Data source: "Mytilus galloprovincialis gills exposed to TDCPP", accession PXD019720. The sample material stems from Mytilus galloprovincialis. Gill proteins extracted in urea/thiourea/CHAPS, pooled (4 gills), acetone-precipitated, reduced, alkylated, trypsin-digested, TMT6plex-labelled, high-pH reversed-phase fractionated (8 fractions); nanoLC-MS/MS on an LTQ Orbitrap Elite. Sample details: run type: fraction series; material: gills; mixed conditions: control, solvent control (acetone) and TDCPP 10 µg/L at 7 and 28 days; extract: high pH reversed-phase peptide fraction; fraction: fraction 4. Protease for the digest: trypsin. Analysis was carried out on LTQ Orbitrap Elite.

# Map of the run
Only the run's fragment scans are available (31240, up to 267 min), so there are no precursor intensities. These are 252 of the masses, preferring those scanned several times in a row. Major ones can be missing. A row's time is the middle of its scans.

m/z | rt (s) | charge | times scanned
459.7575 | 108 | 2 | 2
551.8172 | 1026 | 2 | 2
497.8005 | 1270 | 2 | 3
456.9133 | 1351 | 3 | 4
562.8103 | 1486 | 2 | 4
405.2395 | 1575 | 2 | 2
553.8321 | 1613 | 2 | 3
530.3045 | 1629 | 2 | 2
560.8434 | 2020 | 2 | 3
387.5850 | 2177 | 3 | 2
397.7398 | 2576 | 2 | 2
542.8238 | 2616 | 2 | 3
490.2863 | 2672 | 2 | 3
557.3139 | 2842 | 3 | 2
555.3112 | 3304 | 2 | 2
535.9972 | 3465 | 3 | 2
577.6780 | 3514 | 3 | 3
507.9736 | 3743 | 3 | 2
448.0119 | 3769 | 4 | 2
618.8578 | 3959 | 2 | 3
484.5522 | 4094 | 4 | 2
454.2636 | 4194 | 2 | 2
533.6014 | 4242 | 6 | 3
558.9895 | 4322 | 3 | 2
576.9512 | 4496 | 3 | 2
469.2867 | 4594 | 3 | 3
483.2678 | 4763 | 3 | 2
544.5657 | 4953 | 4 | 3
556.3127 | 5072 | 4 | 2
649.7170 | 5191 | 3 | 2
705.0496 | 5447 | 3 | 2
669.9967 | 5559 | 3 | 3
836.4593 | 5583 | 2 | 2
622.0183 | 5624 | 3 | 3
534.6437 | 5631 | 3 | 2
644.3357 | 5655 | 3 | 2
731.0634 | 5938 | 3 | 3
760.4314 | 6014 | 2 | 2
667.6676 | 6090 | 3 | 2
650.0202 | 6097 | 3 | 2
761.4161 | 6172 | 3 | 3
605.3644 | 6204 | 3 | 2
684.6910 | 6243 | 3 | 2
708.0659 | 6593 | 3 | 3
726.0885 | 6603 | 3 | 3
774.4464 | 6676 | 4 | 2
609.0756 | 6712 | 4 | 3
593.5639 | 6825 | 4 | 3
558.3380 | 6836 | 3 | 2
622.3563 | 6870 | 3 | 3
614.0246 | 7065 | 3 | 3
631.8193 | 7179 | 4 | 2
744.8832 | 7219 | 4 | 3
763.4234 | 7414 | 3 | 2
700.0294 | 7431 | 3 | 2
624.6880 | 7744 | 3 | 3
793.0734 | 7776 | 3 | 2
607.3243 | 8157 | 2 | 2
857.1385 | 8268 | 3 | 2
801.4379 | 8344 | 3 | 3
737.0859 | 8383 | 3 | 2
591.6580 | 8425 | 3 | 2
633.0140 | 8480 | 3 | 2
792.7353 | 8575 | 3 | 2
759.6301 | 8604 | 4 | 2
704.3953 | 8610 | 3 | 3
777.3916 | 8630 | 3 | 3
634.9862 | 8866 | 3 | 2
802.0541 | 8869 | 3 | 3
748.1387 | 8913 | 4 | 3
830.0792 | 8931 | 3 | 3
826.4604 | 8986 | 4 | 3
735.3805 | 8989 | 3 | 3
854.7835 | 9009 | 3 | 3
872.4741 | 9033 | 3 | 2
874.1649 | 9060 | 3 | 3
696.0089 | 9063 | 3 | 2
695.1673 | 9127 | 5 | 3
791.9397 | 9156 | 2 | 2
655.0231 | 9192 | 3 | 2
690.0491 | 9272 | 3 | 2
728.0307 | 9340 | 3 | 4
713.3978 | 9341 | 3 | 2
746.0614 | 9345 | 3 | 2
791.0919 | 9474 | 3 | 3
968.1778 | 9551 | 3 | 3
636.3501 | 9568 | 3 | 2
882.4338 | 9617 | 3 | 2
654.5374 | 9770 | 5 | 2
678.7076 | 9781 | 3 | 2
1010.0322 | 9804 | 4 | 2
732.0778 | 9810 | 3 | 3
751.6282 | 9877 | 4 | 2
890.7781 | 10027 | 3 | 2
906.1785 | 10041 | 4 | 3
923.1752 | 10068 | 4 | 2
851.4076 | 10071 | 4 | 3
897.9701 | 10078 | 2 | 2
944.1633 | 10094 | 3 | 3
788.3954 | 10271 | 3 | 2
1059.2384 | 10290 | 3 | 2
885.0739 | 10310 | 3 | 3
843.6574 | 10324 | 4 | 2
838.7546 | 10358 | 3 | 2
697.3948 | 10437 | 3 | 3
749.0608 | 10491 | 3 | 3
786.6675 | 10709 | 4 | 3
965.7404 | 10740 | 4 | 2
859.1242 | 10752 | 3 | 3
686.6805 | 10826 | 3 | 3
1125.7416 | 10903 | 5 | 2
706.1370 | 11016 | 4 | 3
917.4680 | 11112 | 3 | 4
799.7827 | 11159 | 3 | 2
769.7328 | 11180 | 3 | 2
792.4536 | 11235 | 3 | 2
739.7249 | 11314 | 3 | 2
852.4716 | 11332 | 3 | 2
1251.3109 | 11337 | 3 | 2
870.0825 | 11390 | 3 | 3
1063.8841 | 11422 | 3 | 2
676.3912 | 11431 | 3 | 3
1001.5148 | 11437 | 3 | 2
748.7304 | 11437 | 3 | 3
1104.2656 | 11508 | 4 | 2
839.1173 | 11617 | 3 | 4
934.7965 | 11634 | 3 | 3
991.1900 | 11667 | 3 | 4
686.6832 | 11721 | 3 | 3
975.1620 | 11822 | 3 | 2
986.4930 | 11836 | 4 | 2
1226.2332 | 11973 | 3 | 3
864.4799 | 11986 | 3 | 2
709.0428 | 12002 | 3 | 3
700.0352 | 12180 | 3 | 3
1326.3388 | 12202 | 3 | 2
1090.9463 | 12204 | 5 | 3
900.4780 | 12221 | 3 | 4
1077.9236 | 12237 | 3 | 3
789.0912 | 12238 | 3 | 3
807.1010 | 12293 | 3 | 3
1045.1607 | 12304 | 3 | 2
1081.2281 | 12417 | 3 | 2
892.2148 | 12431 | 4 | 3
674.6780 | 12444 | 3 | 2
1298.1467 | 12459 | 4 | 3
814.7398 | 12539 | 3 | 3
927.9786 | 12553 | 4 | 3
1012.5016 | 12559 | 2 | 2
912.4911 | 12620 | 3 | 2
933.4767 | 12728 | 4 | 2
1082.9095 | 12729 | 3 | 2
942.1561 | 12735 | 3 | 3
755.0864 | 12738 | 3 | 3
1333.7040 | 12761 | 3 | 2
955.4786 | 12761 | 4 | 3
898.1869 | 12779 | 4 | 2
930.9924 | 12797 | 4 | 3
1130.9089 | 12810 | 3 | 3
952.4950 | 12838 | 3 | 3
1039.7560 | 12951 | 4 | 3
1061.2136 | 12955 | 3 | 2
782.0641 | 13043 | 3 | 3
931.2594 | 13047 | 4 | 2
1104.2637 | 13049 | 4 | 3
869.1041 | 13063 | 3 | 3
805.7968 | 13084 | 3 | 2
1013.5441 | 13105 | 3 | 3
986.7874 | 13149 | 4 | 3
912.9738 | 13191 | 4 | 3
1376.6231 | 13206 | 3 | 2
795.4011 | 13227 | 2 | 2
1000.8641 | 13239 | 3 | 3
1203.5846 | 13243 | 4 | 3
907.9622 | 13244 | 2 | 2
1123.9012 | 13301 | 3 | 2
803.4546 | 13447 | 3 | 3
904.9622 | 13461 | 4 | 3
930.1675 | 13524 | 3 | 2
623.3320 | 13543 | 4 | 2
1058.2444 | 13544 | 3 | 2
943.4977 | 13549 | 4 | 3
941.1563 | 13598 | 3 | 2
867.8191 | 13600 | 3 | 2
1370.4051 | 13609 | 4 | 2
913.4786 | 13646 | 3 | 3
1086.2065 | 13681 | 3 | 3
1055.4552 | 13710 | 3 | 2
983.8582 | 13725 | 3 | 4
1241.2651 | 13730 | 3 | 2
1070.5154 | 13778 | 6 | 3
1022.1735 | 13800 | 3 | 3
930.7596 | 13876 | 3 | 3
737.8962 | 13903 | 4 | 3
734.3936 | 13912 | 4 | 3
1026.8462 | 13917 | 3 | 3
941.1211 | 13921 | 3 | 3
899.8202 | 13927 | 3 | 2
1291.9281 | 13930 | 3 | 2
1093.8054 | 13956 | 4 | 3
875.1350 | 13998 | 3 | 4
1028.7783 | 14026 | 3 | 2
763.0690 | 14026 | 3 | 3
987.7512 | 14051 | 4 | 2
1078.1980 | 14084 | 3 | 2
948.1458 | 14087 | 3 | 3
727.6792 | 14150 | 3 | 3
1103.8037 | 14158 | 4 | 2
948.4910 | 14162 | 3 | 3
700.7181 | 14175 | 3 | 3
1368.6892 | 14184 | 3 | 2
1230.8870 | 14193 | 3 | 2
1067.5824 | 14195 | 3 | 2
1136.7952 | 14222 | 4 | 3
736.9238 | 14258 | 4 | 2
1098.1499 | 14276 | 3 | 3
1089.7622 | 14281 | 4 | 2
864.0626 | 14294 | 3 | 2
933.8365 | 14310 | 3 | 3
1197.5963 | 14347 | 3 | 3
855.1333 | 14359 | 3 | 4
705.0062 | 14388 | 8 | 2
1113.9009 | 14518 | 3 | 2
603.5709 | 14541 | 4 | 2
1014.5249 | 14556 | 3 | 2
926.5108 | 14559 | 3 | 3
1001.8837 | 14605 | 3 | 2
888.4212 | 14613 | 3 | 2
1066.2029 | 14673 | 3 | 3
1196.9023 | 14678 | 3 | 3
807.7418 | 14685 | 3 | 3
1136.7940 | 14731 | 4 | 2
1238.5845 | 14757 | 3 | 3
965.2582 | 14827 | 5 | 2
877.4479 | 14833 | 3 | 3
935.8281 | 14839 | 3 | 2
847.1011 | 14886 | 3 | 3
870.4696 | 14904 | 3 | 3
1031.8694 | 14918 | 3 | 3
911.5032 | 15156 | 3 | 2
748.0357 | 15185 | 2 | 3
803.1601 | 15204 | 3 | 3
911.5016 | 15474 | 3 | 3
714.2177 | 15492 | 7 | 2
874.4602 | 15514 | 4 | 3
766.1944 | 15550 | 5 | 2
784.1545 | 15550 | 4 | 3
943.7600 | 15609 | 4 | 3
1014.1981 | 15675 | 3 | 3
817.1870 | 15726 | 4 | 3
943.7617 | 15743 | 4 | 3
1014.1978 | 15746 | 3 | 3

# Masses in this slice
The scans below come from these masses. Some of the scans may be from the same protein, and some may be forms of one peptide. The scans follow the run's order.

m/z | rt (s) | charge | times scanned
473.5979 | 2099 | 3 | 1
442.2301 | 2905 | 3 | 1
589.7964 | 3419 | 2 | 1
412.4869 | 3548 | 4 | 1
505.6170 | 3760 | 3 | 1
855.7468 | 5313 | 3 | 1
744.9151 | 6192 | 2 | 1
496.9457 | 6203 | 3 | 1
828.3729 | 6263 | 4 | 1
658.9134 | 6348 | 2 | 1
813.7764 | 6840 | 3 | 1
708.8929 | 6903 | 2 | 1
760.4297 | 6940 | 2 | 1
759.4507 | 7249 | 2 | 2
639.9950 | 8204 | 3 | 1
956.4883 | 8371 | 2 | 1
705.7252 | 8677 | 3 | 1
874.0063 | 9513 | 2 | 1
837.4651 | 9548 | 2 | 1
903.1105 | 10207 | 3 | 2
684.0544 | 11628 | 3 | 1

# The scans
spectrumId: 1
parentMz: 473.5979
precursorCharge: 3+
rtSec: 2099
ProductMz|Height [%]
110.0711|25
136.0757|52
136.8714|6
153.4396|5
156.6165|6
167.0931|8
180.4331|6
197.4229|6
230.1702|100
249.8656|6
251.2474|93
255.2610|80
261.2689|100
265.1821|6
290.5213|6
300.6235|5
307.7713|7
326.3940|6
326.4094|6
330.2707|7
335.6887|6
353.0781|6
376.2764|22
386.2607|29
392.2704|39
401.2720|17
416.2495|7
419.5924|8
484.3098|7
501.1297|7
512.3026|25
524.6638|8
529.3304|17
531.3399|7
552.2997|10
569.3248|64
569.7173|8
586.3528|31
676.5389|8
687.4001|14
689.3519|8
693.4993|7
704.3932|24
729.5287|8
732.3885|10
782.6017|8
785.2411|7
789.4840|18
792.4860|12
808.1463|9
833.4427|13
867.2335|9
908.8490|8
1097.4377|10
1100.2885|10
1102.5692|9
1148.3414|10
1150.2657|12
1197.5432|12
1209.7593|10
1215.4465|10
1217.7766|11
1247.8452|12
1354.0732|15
Peak assignments:
376.2764  y1 +K[+229.1629]
529.3304  y2 +H[+15.9949]
586.3528  y3 +G
687.4001  y4 +T
512.3026  b3 +[+229.1629]-GPQ
569.3248  b4 +G
732.3885  b5 +Y
833.4427  b6 +T
335.6887  y4-NH3^2+
552.2997  b4-NH3
484.3098  a3
704.3932  a5
110.0711  immonium H
136.0757  immonium Y
230.1702  tag ion
Leading candidate: [+229.1629]-GPQGYTGH[+15.9949]K[+229.1629], very likely, 90%
Source protein: Uncharacterized protein (MGAL_10B003274, A0A8B6EZW5)

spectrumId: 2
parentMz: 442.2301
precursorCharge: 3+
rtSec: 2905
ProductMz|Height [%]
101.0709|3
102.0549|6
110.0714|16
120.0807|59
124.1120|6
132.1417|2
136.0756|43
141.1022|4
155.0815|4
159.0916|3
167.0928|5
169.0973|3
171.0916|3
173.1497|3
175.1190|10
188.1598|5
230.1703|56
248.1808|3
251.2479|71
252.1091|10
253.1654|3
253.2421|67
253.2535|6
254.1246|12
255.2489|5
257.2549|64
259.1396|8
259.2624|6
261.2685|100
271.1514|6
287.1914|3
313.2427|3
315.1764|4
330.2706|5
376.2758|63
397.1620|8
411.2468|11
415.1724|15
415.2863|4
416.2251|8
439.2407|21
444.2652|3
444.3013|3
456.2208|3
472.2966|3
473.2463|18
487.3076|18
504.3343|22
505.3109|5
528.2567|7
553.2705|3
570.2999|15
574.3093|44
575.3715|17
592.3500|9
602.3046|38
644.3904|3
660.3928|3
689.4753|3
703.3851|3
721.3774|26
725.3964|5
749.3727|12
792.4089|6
Peak assignments:
175.1190  y1 +R
416.2251  y4 +PSG
473.2463  y5 +G
570.2999  y6 +P
252.1091  b2 +HN
415.1724  b3 +Y
528.2567  b4 +L
456.2208  y5-NH3
553.2705  y6-NH3
397.1620  b3-H2O
110.0714  immonium H
136.0756  immonium Y
Leading candidate: HNYLVGAPGPSGR, very likely, 90%
Source protein: Uncharacterized protein (MGAL_10B003274, A0A8B6EZW5)

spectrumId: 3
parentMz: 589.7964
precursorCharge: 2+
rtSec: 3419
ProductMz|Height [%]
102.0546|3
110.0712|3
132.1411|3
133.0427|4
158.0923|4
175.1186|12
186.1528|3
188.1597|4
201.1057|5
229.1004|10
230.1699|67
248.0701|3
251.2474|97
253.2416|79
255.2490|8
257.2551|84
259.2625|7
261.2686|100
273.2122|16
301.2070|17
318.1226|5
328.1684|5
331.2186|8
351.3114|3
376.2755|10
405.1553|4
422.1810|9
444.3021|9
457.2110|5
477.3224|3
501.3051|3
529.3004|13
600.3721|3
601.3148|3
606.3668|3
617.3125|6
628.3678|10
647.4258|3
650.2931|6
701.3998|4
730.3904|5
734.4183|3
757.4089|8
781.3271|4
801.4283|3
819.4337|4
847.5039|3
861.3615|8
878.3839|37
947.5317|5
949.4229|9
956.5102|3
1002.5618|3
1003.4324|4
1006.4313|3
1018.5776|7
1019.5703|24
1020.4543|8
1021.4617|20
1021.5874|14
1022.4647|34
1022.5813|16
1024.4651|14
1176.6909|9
Peak assignments:
175.1186  y1 +R
422.1810  y3 +SC[+57.0215]
650.2931  y5 +VE
781.3271  y6 +M
878.3839  y7 +P
301.2070  b1 +[+229.1629]-A
529.3004  b3 +PM
628.3678  b4 +V
757.4089  b5 +E
158.0923  y1-NH3
318.1226  y2-NH3
405.1553  y3-NH3
861.3615  y7-NH3
273.2122  a1
501.3051  a3
600.3721  a4
102.0546  immonium E
133.0427  immonium C(cam)
230.1699  tag ion
Leading candidate: [+229.1629]-APMVESC[+57.0215]R, near certain, 99%
Source protein: Heparan sulfate proteoglycan 2 (Perlecan) (MGAL_10B082162, A0A8B6H9R0)

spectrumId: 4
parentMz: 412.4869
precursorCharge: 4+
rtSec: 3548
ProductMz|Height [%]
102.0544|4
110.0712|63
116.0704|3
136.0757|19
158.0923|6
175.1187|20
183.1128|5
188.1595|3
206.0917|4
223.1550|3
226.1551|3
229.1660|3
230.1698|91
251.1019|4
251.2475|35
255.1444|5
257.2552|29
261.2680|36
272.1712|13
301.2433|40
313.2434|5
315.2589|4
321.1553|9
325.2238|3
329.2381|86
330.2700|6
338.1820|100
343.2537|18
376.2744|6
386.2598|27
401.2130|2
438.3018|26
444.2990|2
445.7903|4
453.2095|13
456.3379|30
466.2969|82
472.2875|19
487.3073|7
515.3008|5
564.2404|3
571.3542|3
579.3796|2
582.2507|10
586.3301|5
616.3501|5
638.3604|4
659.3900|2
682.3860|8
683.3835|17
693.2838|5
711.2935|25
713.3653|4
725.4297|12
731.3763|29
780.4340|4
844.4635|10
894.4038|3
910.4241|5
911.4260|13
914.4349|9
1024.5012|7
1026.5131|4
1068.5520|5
Peak assignments:
175.1187  y1 +R
338.1820  y2 +Y
453.2095  y3 +D
582.2507  y4 +E
711.2935  y5 +E
1068.5520  y6 +K[+229.1629]
329.2381  b1 +[+229.1629]-V
466.2969  b2 +H
579.3796  b3 +I
158.0923  y1-NH3
321.1553  y2-NH3
564.2404  y4-H2O
693.2838  y5-H2O
301.2433  a1
438.3018  a2
487.3073  int. K[+229.1629]E
616.3501  int. K[+229.1629]EE
731.3763  int. K[+229.1629]EED
102.0544  immonium E
110.0712  immonium H
136.0757  immonium Y
230.1698  tag ion
Leading candidate: [+229.1629]-VHIK[+229.1629]EEDYR, near certain, 99%
Source protein: Transglutaminase 1 (MGAL_10B082882, A0A8B6EMR0)

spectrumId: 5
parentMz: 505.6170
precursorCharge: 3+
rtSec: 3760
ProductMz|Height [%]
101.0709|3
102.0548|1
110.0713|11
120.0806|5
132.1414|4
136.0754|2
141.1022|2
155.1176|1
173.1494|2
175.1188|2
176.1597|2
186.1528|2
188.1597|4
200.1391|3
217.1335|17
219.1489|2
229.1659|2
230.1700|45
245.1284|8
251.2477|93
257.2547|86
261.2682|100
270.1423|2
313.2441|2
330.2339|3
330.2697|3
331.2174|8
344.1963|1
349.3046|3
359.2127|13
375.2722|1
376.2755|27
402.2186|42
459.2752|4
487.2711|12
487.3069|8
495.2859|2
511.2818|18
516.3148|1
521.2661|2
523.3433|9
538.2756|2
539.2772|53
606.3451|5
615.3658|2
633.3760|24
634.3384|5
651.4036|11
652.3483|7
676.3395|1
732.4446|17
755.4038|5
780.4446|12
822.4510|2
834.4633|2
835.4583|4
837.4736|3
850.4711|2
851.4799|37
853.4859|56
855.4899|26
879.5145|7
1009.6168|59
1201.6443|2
Peak assignments:
376.2755  y1 +K[+229.1629]
633.3760  y3 +EQ
732.4446  y4 +V
879.5145  y5 +F
402.2186  b2 +[+229.1629]-GD
539.2772  b3 +H
270.1423  b3^2+
487.3069  y2-NH3
615.3658  y3-H2O
521.2661  b3-H2O
511.2818  a3
344.1963  int. PFV
101.0709  immonium Q
102.0548  immonium E
110.0713  immonium H
120.0806  immonium F
230.1700  tag ion
Leading candidate: [+229.1629]-GDHPFVEQK[+229.1629], near certain, 99%
Source protein: Caspase 7 (MGAL_10B013754, A0A8B6CGA6)

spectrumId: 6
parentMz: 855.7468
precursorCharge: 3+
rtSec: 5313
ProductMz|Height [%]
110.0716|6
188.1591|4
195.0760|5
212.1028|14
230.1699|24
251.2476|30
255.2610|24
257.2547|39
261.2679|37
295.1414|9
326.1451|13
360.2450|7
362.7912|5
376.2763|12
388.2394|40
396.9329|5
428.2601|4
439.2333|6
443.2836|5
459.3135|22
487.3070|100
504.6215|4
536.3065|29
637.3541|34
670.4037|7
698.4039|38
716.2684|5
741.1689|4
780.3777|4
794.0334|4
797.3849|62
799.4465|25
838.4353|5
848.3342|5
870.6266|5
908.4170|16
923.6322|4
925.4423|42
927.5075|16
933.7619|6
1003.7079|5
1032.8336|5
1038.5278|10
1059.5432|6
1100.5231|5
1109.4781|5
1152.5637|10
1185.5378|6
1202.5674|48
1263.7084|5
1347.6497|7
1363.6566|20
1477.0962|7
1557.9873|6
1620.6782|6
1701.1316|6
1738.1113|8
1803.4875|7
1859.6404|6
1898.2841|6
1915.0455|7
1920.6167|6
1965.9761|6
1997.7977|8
Peak assignments:
376.2763  y1 +K[+229.1629]
536.3065  y2 +C[+57.0215]
637.3541  y3 +T
797.3849  y4 +C[+57.0215]
925.4423  y5 +Q
1038.5278  y6 +L
1152.5637  y7 +N
1363.6566  y9 +PN
388.2394  b2 +[+229.1629]-GT
487.3070  b3 +V
698.4039  b5 +PN
799.4465  b6 +T
927.5075  b7 +Q
1202.5674  b9 +C[+57.0215]D
908.4170  y5-NH3
1185.5378  b9-NH3
360.2450  a2
459.3135  a3
670.4037  a5
212.1028  int. PN
326.1451  int. PNN
439.2333  int. PNNL
716.2684  int. PNTQC[+57.0215]D
230.1699  tag ion
Leading candidate: [+229.1629]-GTVPNTQC[+57.0215]DPNNLQC[+57.0215]TC[+57.0215]K[+229.1629], near certain, 99%
Source protein: Heparan sulfate proteoglycan 2 (Perlecan) (MGAL_10B082162, A0A8B6H9R0)

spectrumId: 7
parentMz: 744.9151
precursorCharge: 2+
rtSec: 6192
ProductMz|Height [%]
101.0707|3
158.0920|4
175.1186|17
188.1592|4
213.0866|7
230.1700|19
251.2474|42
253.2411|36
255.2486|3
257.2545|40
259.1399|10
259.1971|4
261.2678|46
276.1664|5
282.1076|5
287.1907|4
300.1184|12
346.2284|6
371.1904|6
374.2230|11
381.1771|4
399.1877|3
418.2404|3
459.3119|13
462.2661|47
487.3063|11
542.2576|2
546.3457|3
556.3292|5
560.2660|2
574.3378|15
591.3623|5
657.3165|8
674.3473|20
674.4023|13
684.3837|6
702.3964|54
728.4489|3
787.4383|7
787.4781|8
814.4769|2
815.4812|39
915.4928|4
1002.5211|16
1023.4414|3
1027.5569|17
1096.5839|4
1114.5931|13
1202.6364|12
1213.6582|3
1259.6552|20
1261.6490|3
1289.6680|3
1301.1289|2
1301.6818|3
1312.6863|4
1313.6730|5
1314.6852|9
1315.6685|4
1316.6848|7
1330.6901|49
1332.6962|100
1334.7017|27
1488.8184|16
Peak assignments:
175.1186  y1 +R
276.1664  y2 +T
462.2661  y4 +SV
674.3473  y6 +PD
915.4928  y8 +QL
1002.5211  y9 +S
1202.6364  y11 +SL
287.1907  b1 +[+229.1629]-G
374.2230  b2 +S
487.3063  b3 +L
574.3378  b4 +S
702.3964  b5 +Q
815.4812  b6 +L
1027.5569  b8 +PD
1114.5931  b9 +S
1213.6582  b10 +V
158.0920  y1-NH3
259.1399  y2-NH3
560.2660  y5-NH3
657.3165  y6-NH3
556.3292  b4-H2O
684.3837  b5-H2O
1096.5839  b9-H2O
259.1971  a1
346.2284  a2
459.3119  a3
546.3457  a4
674.4023  a5
1488.8184  prec
213.0866  int. PD
282.1076  int. PDS-H2O
300.1184  int. PDS
399.1877  int. PDSV
101.0707  immonium Q
230.1700  tag ion
Leading candidate: [+229.1629]-GSLSQLPDSVTR, near certain, 99%
Source protein: Heparan sulfate proteoglycan 2 (Perlecan) (MGAL_10B082162, A0A8B6H9R0)

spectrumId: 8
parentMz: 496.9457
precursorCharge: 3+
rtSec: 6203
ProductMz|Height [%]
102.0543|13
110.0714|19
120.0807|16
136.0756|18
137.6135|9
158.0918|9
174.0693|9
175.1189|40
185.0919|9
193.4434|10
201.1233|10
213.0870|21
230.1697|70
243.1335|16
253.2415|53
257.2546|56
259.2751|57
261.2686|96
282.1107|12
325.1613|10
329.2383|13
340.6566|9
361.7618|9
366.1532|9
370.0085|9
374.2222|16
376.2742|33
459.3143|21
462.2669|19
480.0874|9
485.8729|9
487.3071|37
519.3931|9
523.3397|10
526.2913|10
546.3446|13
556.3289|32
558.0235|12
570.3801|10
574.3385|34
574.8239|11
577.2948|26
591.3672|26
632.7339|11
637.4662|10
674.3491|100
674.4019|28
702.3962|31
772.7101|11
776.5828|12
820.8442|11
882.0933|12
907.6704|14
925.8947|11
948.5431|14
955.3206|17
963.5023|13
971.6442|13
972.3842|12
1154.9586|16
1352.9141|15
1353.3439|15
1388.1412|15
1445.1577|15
The same neutral mass as scan 7, at another charge and at about the same time. The peaks in common include scan 7's b2, b3, b4, b5, y1, y4 and y6.
Peak assignments:
175.1189  y1 +R
462.2669  y4 +SVT
577.2948  y5 +D
674.3491  y6 +P
374.2222  b2 +[+229.1629]-GS
487.3071  b3 +L
574.3385  b4 +S
702.3962  b5 +Q
158.0918  y1-NH3
556.3289  b4-H2O
459.3143  a3
546.3446  a4
674.4019  a5
230.1697  tag ion
Leading candidate: [+229.1629]-GSLSQLPDSVTR, near certain, 99%
Source protein: Heparan sulfate proteoglycan 2 (Perlecan) (MGAL_10B082162, A0A8B6H9R0)

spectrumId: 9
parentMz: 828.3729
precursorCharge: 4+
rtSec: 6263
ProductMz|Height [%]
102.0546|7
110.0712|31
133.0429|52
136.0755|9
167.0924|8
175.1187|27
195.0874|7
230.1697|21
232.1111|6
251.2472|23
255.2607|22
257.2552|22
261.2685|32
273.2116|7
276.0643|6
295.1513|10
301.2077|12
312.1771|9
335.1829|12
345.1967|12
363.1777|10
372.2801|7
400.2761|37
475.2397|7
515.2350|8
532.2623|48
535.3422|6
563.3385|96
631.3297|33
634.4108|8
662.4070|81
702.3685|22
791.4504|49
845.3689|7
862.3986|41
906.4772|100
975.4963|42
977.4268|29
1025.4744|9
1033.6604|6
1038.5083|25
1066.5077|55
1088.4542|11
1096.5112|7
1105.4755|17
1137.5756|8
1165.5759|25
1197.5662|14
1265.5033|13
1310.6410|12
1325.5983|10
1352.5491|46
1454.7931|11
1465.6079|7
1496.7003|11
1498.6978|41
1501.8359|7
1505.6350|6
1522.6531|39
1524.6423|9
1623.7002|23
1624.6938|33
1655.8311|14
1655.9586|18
Peak assignments:
175.1187  y1 +R
312.1771  y2 +H
475.2397  y3 +Y
532.2623  y4 +G
631.3297  y5 +V
702.3685  y6 +A
862.3986  y7 +C[+57.0215]
977.4268  y8 +D
1105.4755  y9 +Q
1265.5033  y10 +C[+57.0215]
1352.5491  y11 +S
1522.6531  y13 +GL
1623.7002  y14 +T
1505.6350  y26^2+
301.2077  b1 +[+229.1629]-A
400.2761  b2 +V
563.3385  b3 +Y
662.4070  b4 +V
791.4504  b5 +E
906.4772  b6 +D
1066.5077  b7 +C[+57.0215]
1165.5759  b8 +V
1325.5983  b9 +C[+57.0215]
295.1513  y2-NH3
515.2350  y4-NH3
845.3689  y7-NH3
1088.4542  y9-NH3
273.2116  a1
372.2801  a2
535.3422  a3
634.4108  a4
1038.5083  a7
1137.5756  a8
167.0924  int. GH-CO
195.0874  int. GH
276.0643  int. DC[+57.0215]
363.1777  int. PAGH
102.0546  immonium E
110.0712  immonium H
133.0429  immonium C(cam)
136.0755  immonium Y
230.1697  tag ion
1624.6938  y14 13C
Leading candidate: [+229.1629]-AVYVEDC[+57.0215]VC[+57.0215]PAGHTGLSC[+57.0215]QDC[+57.0215]AVGYHR, near certain, 99%
Source protein: Heparan sulfate proteoglycan 2 (Perlecan) (MGAL_10B082162, A0A8B6H9R0)

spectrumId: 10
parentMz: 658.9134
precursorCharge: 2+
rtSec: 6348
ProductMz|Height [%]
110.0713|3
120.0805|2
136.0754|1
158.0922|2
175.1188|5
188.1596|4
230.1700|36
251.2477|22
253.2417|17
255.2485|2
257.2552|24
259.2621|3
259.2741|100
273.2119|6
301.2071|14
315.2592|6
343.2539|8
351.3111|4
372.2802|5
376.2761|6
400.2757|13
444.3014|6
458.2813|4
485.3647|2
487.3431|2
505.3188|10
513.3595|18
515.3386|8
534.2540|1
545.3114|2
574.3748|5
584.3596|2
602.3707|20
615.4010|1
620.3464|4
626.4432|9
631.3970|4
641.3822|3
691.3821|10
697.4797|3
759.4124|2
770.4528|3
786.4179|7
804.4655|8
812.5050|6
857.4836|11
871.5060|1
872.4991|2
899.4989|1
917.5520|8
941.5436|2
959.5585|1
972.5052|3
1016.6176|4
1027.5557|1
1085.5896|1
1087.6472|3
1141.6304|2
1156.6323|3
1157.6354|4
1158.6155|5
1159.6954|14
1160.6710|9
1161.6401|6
Peak assignments:
376.2761  y1 +K[+229.1629]
505.3188  y2 +E
691.3821  y4 +DA
804.4655  y5 +L
917.5520  y6 +L
1016.6176  y7 +V
301.2071  b1 +[+229.1629]-A
400.2757  b2 +V
513.3595  b3 +L
626.4432  b4 +L
812.5050  b6 +DA
941.5436  b7 +E
273.2119  a1
372.2802  a2
485.3647  a3
230.1700  tag ion
Leading candidate: [+229.1629]-AVLLDAEK[+229.1629], long shot, 15%; alternatively [+229.1629]-ALVLDAEK[+229.1629], long shot, 15%
Two adjacent residues could be the other way round.

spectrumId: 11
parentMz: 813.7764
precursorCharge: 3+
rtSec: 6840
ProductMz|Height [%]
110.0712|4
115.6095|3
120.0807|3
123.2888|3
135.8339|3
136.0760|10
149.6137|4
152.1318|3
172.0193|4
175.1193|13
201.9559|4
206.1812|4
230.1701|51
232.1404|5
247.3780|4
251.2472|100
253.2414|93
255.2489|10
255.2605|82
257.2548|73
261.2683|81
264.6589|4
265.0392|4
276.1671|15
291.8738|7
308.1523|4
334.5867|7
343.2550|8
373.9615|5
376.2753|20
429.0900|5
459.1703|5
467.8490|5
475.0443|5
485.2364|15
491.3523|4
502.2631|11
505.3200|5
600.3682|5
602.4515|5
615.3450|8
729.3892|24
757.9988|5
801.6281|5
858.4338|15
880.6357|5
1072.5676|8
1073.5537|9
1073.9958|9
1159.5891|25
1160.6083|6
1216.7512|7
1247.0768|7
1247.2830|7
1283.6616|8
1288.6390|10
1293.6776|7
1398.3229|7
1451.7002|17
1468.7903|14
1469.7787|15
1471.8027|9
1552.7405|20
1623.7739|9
Peak assignments:
175.1193  y1 +R
276.1671  y2 +T
502.2631  y4 +PE
615.3450  y5 +L
729.3892  y6 +N
858.4338  y7 +E
1072.5676  y9 +TI
1159.5891  y10 +S
1288.6390  y11 +E
1451.7002  y12 +Y
1552.7405  y13 +T
1623.7739  y14 +A
1468.7903  b10
485.2364  y4-NH3
136.0760  immonium Y
230.1701  tag ion
Leading candidate: [+229.1629]-SAK[+229.1629]AATYESTIENLPETR, near certain, 99%
Source protein: Mitochondrial-processing peptidase subunit beta (MGAL_10B028366, A0A8B6G0R5)

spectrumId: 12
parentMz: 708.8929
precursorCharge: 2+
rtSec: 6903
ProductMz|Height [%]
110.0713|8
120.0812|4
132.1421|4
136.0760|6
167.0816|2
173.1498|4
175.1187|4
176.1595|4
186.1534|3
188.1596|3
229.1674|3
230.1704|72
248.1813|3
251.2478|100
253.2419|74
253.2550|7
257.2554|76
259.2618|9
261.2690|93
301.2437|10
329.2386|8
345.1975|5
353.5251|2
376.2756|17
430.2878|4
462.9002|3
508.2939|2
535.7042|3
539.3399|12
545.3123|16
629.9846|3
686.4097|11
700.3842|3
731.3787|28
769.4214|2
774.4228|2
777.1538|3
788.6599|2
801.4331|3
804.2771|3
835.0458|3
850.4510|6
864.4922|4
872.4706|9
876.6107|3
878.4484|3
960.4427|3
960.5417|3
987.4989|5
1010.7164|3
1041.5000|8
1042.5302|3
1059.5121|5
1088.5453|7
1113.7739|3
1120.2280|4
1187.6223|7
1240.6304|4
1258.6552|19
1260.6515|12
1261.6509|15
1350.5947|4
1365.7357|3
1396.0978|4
Peak assignments:
376.2756  y1 +K[+229.1629]
539.3399  y2 +Y
686.4097  y3 +F
801.4331  y4 +D
872.4706  y5 +A
987.4989  y6 +D
1088.5453  y7 +T
329.2386  b1 +[+229.1629]-V
430.2878  b2 +T
545.3123  b3 +D
731.3787  b5 +AD
878.4484  b6 +F
1041.5000  b7 +Y
301.2437  a1
850.4510  a6
700.3842  prec-NH3^2+
120.0812  immonium F
136.0760  immonium Y
230.1704  tag ion
Leading candidate: [+229.1629]-VTDADFYK[+229.1629], near certain, 99%
Source protein: Uncharacterized protein (MGAL_10B079528, A0A8B6CZ09)

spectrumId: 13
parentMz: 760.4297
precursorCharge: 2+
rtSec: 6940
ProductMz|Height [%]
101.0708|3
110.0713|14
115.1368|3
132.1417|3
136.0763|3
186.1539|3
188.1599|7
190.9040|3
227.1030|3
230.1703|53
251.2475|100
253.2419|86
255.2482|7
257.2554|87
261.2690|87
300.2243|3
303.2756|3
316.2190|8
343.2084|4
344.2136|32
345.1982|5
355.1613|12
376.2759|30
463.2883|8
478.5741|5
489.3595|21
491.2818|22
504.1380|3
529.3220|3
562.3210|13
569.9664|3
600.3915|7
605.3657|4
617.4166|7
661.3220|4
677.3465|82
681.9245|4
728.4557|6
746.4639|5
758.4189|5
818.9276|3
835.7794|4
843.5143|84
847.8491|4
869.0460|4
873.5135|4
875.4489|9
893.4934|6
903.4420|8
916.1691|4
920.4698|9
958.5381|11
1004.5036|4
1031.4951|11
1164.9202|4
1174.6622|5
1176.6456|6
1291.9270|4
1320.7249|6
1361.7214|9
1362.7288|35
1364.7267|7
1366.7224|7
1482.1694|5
Peak assignments:
376.2759  y1 +K[+229.1629]
489.3595  y2 +L
617.4166  y3 +Q
746.4639  y4 +E
843.5143  y5 +P
958.5381  y6 +D
1176.6456  y8 +FA
344.2136  b1 +[+229.1629]-N
491.2818  b2 +F
562.3210  b3 +A
677.3465  b4 +D
903.4420  b6 +PE
1031.4951  b7 +Q
600.3915  y3-NH3
728.4557  y4-H2O
316.2190  a1
463.2883  a2
875.4489  a6
355.1613  int. PEQ
101.0708  immonium Q
230.1703  tag ion
Leading candidate: [+229.1629]-NFADPEQLK[+229.1629], near certain, 99%
Source protein: DnaJ homolog subfamily A member 2 (MGAL_10B049415, A0A8B6CJG7)

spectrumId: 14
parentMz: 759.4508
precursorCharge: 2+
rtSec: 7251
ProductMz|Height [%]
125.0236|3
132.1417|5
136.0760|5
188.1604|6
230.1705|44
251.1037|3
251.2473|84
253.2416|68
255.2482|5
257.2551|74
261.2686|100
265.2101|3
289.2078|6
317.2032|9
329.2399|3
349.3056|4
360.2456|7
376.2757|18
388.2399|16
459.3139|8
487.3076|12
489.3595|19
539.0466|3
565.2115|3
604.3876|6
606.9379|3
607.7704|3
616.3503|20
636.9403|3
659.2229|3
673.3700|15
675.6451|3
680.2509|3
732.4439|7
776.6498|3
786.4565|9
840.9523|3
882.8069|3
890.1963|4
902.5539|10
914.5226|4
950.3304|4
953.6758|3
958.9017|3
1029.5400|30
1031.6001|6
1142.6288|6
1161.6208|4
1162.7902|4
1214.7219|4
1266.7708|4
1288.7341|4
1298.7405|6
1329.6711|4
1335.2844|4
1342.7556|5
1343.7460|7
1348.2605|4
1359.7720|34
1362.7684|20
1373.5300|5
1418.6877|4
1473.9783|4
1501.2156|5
Peak assignments:
376.2757  y1 +K[+229.1629]
489.3595  y2 +L
604.3876  y3 +D
732.4439  y4 +Q
902.5539  y6 +GL
1031.6001  y7 +E
317.2032  b1 +[+229.1629]-S
388.2399  b2 +A
487.3076  b3 +V
616.3503  b4 +E
673.3700  b5 +G
786.4565  b6 +L
914.5226  b7 +Q
1029.5400  b8 +D
1142.6288  b9 +L
289.2078  a1
360.2456  a2
459.3139  a3
230.1705  tag ion
Leading candidate: [+229.1629]-SAVEGLQDLK[+229.1629], near certain, 99%
Source protein: histidine--tRNA ligase (MGAL_10B004419, A0A8B6BNN2)

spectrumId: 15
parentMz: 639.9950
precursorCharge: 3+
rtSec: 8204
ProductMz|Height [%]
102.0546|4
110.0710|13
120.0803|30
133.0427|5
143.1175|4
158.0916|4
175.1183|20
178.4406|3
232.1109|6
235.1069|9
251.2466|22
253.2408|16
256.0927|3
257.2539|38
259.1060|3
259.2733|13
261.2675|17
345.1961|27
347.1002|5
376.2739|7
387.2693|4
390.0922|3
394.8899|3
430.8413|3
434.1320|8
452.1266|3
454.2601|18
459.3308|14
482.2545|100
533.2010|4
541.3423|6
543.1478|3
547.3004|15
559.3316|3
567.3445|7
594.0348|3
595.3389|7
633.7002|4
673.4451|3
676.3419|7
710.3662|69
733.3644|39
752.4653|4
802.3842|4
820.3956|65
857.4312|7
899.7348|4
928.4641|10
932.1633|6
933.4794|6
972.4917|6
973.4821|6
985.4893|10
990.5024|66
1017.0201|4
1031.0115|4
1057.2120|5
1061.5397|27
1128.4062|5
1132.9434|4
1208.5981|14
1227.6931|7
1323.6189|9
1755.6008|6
Peak assignments:
175.1183  y1 +R
387.2693  y3 +VL
547.3004  y4 +C[+57.0215]
676.3419  y5 +E
733.3644  y6 +G
820.3956  y7 +S
933.4794  y8 +L
990.5024  y9 +G
1061.5397  y10 +A
1208.5981  y11 +F
345.1961  b1 +[+229.1629]-D
482.2545  b2 +H
595.3389  b3 +I
710.3662  b4 +D
857.4312  b5 +F
928.4641  b6 +A
985.4893  b7 +G
158.0916  y1-NH3
802.3842  y7-H2O
972.4917  y9-H2O
973.4821  y9-NH3
454.2601  a2
567.3445  a3
347.1002  int. GEC[+57.0215]
434.1320  int. SGEC[+57.0215]
102.0546  immonium E
110.0710  immonium H
120.0803  immonium F
133.0427  immonium C(cam)
Leading candidate: [+229.1629]-DHIDFAGLSGEC[+57.0215]VLR, near certain, 99%
Source protein: Purine nucleoside phosphorylase (MGAL_10B042013, A0A8B6BZ66)

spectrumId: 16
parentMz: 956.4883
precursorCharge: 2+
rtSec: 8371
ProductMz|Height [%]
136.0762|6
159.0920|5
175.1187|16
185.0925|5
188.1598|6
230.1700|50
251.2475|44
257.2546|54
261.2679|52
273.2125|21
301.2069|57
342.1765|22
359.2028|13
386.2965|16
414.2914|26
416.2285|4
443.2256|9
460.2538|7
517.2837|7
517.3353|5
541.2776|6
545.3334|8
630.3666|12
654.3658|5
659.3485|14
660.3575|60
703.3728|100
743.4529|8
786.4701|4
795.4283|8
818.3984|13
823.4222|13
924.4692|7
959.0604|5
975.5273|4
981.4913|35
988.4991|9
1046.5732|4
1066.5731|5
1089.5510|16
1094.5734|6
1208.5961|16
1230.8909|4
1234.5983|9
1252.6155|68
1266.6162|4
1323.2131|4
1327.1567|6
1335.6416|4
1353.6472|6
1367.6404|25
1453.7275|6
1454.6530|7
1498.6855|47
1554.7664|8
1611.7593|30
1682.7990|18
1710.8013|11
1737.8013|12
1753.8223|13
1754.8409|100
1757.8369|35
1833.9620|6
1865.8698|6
Peak assignments:
175.1187  y1 +R
359.2028  y3 +PS
460.2538  y4 +T
703.3728  y7 +GSV
818.3984  y8 +D
988.4991  y10 +GI
1089.5510  y11 +T
1252.6155  y12 +Y
1367.6404  y13 +D
1498.6855  y14 +M
1611.7593  y15 +I
301.2069  b1 +[+229.1629]-A
414.2914  b2 +I
545.3334  b3 +M
660.3575  b4 +D
823.4222  b5 +Y
924.4692  b6 +T
981.4913  b7 +G
1094.5734  b8 +I
1266.6162  b10 +DG
1353.6472  b11 +S
342.1765  y3-NH3
443.2256  y4-NH3
1234.5983  y12-H2O
1335.6416  b11-H2O
273.2125  a1
386.2965  a2
517.3353  a3
795.4283  a5
1066.5731  a8
185.0925  int. PS
136.0762  immonium Y
230.1700  tag ion
Leading candidate: [+229.1629]-AIMDYTGIDGSVTPSR, near certain, 99%
Source protein: Heparan sulfate proteoglycan 2 (Perlecan) (MGAL_10B082162, A0A8B6H9R0)

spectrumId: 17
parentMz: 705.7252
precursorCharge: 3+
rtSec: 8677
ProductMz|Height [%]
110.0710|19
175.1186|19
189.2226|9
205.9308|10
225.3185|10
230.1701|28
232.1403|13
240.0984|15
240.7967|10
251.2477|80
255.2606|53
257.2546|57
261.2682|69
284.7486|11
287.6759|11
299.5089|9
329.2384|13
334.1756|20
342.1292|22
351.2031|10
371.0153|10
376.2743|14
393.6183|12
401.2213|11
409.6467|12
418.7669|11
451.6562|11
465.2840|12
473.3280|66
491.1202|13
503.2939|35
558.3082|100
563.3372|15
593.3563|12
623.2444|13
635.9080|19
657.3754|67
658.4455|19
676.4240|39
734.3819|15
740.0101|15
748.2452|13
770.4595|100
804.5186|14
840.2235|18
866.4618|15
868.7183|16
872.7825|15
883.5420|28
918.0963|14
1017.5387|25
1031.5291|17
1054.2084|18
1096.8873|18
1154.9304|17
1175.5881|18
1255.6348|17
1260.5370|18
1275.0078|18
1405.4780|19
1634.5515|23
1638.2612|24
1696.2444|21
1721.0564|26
Peak assignments:
175.1186  y1 +R
232.1403  y2 +G
503.2939  y5 +TGL
329.2384  b1 +[+229.1629]-V
558.3082  b3 +ND
657.3754  b4 +V
770.4595  b5 +I
883.5420  b6 +L
230.1701  tag ion
Leading candidate: [+229.1629]-VNDVILTTGVQQDTGLGR, very likely, 90%
Source protein: Heparan sulfate proteoglycan 2 (Perlecan) (MGAL_10B082162, A0A8B6H9R0)

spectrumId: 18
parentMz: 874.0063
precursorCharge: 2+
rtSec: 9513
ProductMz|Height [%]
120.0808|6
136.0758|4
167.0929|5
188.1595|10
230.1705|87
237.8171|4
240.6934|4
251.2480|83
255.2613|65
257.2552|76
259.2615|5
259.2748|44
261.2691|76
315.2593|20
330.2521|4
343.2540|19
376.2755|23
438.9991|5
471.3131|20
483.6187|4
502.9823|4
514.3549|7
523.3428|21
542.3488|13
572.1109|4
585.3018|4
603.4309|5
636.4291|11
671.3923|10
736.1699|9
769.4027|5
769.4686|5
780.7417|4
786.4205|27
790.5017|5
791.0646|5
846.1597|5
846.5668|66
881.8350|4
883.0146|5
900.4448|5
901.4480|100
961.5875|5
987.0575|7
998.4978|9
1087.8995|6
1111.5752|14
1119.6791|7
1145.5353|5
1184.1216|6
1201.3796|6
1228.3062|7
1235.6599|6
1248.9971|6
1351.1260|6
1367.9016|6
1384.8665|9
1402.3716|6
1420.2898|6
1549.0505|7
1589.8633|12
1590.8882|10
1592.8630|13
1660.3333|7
Peak assignments:
376.2755  y1 +K[+229.1629]
523.3428  y2 +F
636.4291  y3 +L
846.5668  y5 +PL
961.5875  y6 +D
343.2540  b1 +[+229.1629]-I
471.3131  b2 +Q
542.3488  b3 +A
671.3923  b4 +E
786.4205  b5 +D
901.4480  b6 +D
998.4978  b7 +P
1111.5752  b8 +L
315.2593  a1
514.3549  a3
120.0808  immonium F
230.1705  tag ion
Leading candidate: [+229.1629]-IQAEDDPLLFK[+229.1629], near certain, 99%
Source protein: Transglutaminase 1 (MGAL_10B082882, A0A8B6EMR0)

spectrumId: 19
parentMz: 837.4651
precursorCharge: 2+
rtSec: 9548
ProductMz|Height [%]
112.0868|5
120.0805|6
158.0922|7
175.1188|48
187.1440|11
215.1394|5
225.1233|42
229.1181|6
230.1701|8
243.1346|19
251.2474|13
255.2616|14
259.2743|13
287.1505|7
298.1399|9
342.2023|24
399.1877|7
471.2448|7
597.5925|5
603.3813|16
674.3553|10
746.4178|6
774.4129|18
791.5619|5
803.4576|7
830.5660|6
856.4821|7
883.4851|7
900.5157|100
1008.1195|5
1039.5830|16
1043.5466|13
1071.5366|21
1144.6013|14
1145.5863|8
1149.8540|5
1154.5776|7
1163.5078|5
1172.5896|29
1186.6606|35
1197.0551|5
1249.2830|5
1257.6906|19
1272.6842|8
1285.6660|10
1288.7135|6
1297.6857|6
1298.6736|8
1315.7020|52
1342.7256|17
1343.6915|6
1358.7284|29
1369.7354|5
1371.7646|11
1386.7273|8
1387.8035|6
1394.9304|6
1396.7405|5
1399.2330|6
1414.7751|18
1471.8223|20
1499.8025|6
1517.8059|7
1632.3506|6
Peak assignments:
175.1188  y1 +R
603.3813  y5
803.4576  y7 +AE
900.5157  y8 +P
243.1346  b2 +[+42.0106]-SI
342.2023  b3 +V
471.2448  b4 +E
774.4129  b6 +FR
1071.5366  b9 +PAE
1172.5896  b10 +T
1285.6660  b11 +L
1386.7273  b12 +T
1499.8025  b13 +I
158.0922  y1-NH3
883.4851  y8-NH3
1039.5830  y9-NH3
1186.6606  y10-NH3
1315.7020  y11-NH3
1414.7751  y12-NH3
225.1233  b2-H2O
1154.5776  b10-H2O
215.1394  a2
746.4178  a6
1043.5466  a9
1144.6013  a10
1358.7284  a12
1471.8223  a13
229.1181  int. VE
298.1399  int. PAE
399.1877  int. PAET
112.0868  immonium R-NH3
120.0805  immonium F
Leading candidate: [+42.0106]-SIVEFRPAETLTIR, near certain, 99%
Source protein: LIM domain-binding protein 3 (MGAL_10B019870, A0A8B6FH76)

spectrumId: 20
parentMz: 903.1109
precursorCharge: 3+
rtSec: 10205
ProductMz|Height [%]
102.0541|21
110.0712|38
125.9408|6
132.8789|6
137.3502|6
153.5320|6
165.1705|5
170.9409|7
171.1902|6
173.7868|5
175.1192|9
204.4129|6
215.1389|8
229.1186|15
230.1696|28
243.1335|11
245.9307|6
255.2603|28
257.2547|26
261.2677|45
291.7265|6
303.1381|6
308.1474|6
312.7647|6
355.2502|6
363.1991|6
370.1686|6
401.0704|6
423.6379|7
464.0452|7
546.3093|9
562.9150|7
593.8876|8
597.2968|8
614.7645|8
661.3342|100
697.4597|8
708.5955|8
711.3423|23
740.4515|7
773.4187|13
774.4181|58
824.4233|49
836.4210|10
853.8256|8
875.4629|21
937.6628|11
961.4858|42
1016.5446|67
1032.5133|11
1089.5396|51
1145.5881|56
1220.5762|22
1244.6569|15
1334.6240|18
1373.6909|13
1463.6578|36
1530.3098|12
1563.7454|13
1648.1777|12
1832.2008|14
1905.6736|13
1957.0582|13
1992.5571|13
Peak assignments:
175.1192  y1 +R
363.1991  y3 +TS
597.2968  y5 +AY
711.3423  y6 +N
824.4233  y7 +L
961.4858  y8 +H
1032.5133  y9 +A
1089.5396  y10 +G
1220.5762  y11 +M
1334.6240  y12 +N
1463.6578  y13 +E
546.3093  b3 +[+229.1629]-SQT
661.3342  b4 +D
774.4181  b5 +L
1016.5446  b7 +EL
1145.5881  b8 +E
1244.6569  b9 +V
1373.6909  b10 +E
215.1389  int. LE-CO
229.1186  int. DL
243.1335  int. LE
102.0541  immonium E
110.0712  immonium H
230.1696  tag ion
Leading candidate: [+229.1629]-SQTDLELEVENMGAHLNAYTSR, near certain, 99%
Source protein: Mitochondrial-processing peptidase subunit beta (MGAL_10B028366, A0A8B6G0R5)

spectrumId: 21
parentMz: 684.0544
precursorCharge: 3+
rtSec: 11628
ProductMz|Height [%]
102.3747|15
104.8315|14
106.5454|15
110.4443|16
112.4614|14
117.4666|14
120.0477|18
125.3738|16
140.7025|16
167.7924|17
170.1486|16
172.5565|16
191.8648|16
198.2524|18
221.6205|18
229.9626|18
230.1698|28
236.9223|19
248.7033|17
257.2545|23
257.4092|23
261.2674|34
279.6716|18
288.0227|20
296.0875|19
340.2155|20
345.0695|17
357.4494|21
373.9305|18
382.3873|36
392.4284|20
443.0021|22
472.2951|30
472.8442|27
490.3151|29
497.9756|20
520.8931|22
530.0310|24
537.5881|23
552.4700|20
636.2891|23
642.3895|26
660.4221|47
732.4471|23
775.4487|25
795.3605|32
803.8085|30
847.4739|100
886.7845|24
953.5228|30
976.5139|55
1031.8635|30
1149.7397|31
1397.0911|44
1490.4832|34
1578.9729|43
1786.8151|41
Peak assignments:
490.3151  y2 +NK[+229.1629]
660.4221  y4 +AV
775.4487  y5 +D
472.2951  b2 +[+229.1629]-IE
732.4471  b4 +FL
847.4739  b5 +D
976.5139  b6 +E
230.1698  tag ion
Leading candidate: [+229.1629]-IEFLDEVSIDAVNK[+229.1629], near certain, 99%
Source protein: Probable D-lactate dehydrogenase, mitochondrial (MGAL_10B078914, A0A8B6G707)

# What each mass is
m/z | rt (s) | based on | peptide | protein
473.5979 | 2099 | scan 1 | [+229.1629]-GPQGYTGH[+15.9949]K[+229.1629] | Uncharacterized protein (A0A8B6EZW5)
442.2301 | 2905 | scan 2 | HNYLVGAPGPSGR | Uncharacterized protein (A0A8B6EZW5)
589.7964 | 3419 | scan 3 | [+229.1629]-APMVESC[+57.0215]R | Heparan sulfate proteoglycan 2 (Perlecan) (A0A8B6H9R0)
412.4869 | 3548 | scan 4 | [+229.1629]-VHIK[+229.1629]EEDYR | Transglutaminase 1 (A0A8B6EMR0)
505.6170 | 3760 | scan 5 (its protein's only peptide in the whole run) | [+229.1629]-GDHPFVEQK[+229.1629] | Caspase 7 (A0A8B6CGA6) (rests on one peptide)
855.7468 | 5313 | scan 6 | [+229.1629]-GTVPNTQC[+57.0215]DPNNLQC[+57.0215]TC[+57.0215]K[+229.1629] | Heparan sulfate proteoglycan 2 (Perlecan) (A0A8B6H9R0)
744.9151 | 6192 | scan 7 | [+229.1629]-GSLSQLPDSVTR | Heparan sulfate proteoglycan 2 (Perlecan) (A0A8B6H9R0)
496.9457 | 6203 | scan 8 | [+229.1629]-GSLSQLPDSVTR | Heparan sulfate proteoglycan 2 (Perlecan) (A0A8B6H9R0)
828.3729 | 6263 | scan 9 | [+229.1629]-AVYVEDC[+57.0215]VC[+57.0215]PAGHTGLSC[+57.0215]QDC[+57.0215]AVGYHR | Heparan sulfate proteoglycan 2 (Perlecan) (A0A8B6H9R0)
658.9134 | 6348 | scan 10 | [+229.1629]-AVLLDAEK[+229.1629] (only a guess) | -
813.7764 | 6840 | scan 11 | [+229.1629]-SAK[+229.1629]AATYESTIENLPETR | Mitochondrial-processing peptidase subunit beta (A0A8B6G0R5)
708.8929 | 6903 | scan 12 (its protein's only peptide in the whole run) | [+229.1629]-VTDADFYK[+229.1629] | Uncharacterized protein (A0A8B6CZ09) (rests on one peptide)
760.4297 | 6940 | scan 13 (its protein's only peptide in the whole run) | [+229.1629]-NFADPEQLK[+229.1629] | DnaJ homolog subfamily A member 2 (A0A8B6CJG7) (rests on one peptide)
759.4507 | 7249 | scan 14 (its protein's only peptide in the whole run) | [+229.1629]-SAVEGLQDLK[+229.1629] | histidine--tRNA ligase (A0A8B6BNN2) (rests on one peptide)
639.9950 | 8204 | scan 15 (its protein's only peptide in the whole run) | [+229.1629]-DHIDFAGLSGEC[+57.0215]VLR | Purine nucleoside phosphorylase (A0A8B6BZ66) (rests on one peptide)
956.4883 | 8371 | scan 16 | [+229.1629]-AIMDYTGIDGSVTPSR | Heparan sulfate proteoglycan 2 (Perlecan) (A0A8B6H9R0)
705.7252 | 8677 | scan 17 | [+229.1629]-VNDVILTTGVQQDTGLGR | Heparan sulfate proteoglycan 2 (Perlecan) (A0A8B6H9R0)
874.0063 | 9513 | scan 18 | [+229.1629]-IQAEDDPLLFK[+229.1629] | Transglutaminase 1 (A0A8B6EMR0)
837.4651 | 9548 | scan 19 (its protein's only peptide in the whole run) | [+42.0106]-SIVEFRPAETLTIR | LIM domain-binding protein 3 (A0A8B6FH76) (rests on one peptide)
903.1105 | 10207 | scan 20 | [+229.1629]-SQTDLELEVENMGAHLNAYTSR | Mitochondrial-processing peptidase subunit beta (A0A8B6G0R5)
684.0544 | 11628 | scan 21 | [+229.1629]-IEFLDEVSIDAVNK[+229.1629] | Probable D-lactate dehydrogenase, mitochondrial (A0A8B6G707)

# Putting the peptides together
- Scans 1 and 2: 2 peptides of Uncharacterized protein (MGAL_10B003274, A0A8B6EZW5). These scans cover residues 70-82 and 99-107 of its 288 residues.
- Scans 3, 6, 7, 8, 9, 16 and 17: 6 peptides of Heparan sulfate proteoglycan 2 (Perlecan) (MGAL_10B082162, A0A8B6H9R0). These scans cover residues 352-367, 1363-1407, 1537-1548, 1941-1958 and 2190-2197 of its 2284 residues.
- Scans 4 and 18: 2 peptides of Transglutaminase 1 (MGAL_10B082882, A0A8B6EMR0). These scans cover residues 293-303 and 772-780 of its 880 residues.
- Scans 11 and 20: 2 peptides of Mitochondrial-processing peptidase subunit beta (MGAL_10B028366, A0A8B6G0R5). These scans cover residues 32-49 and 105-126 of its 173 residues.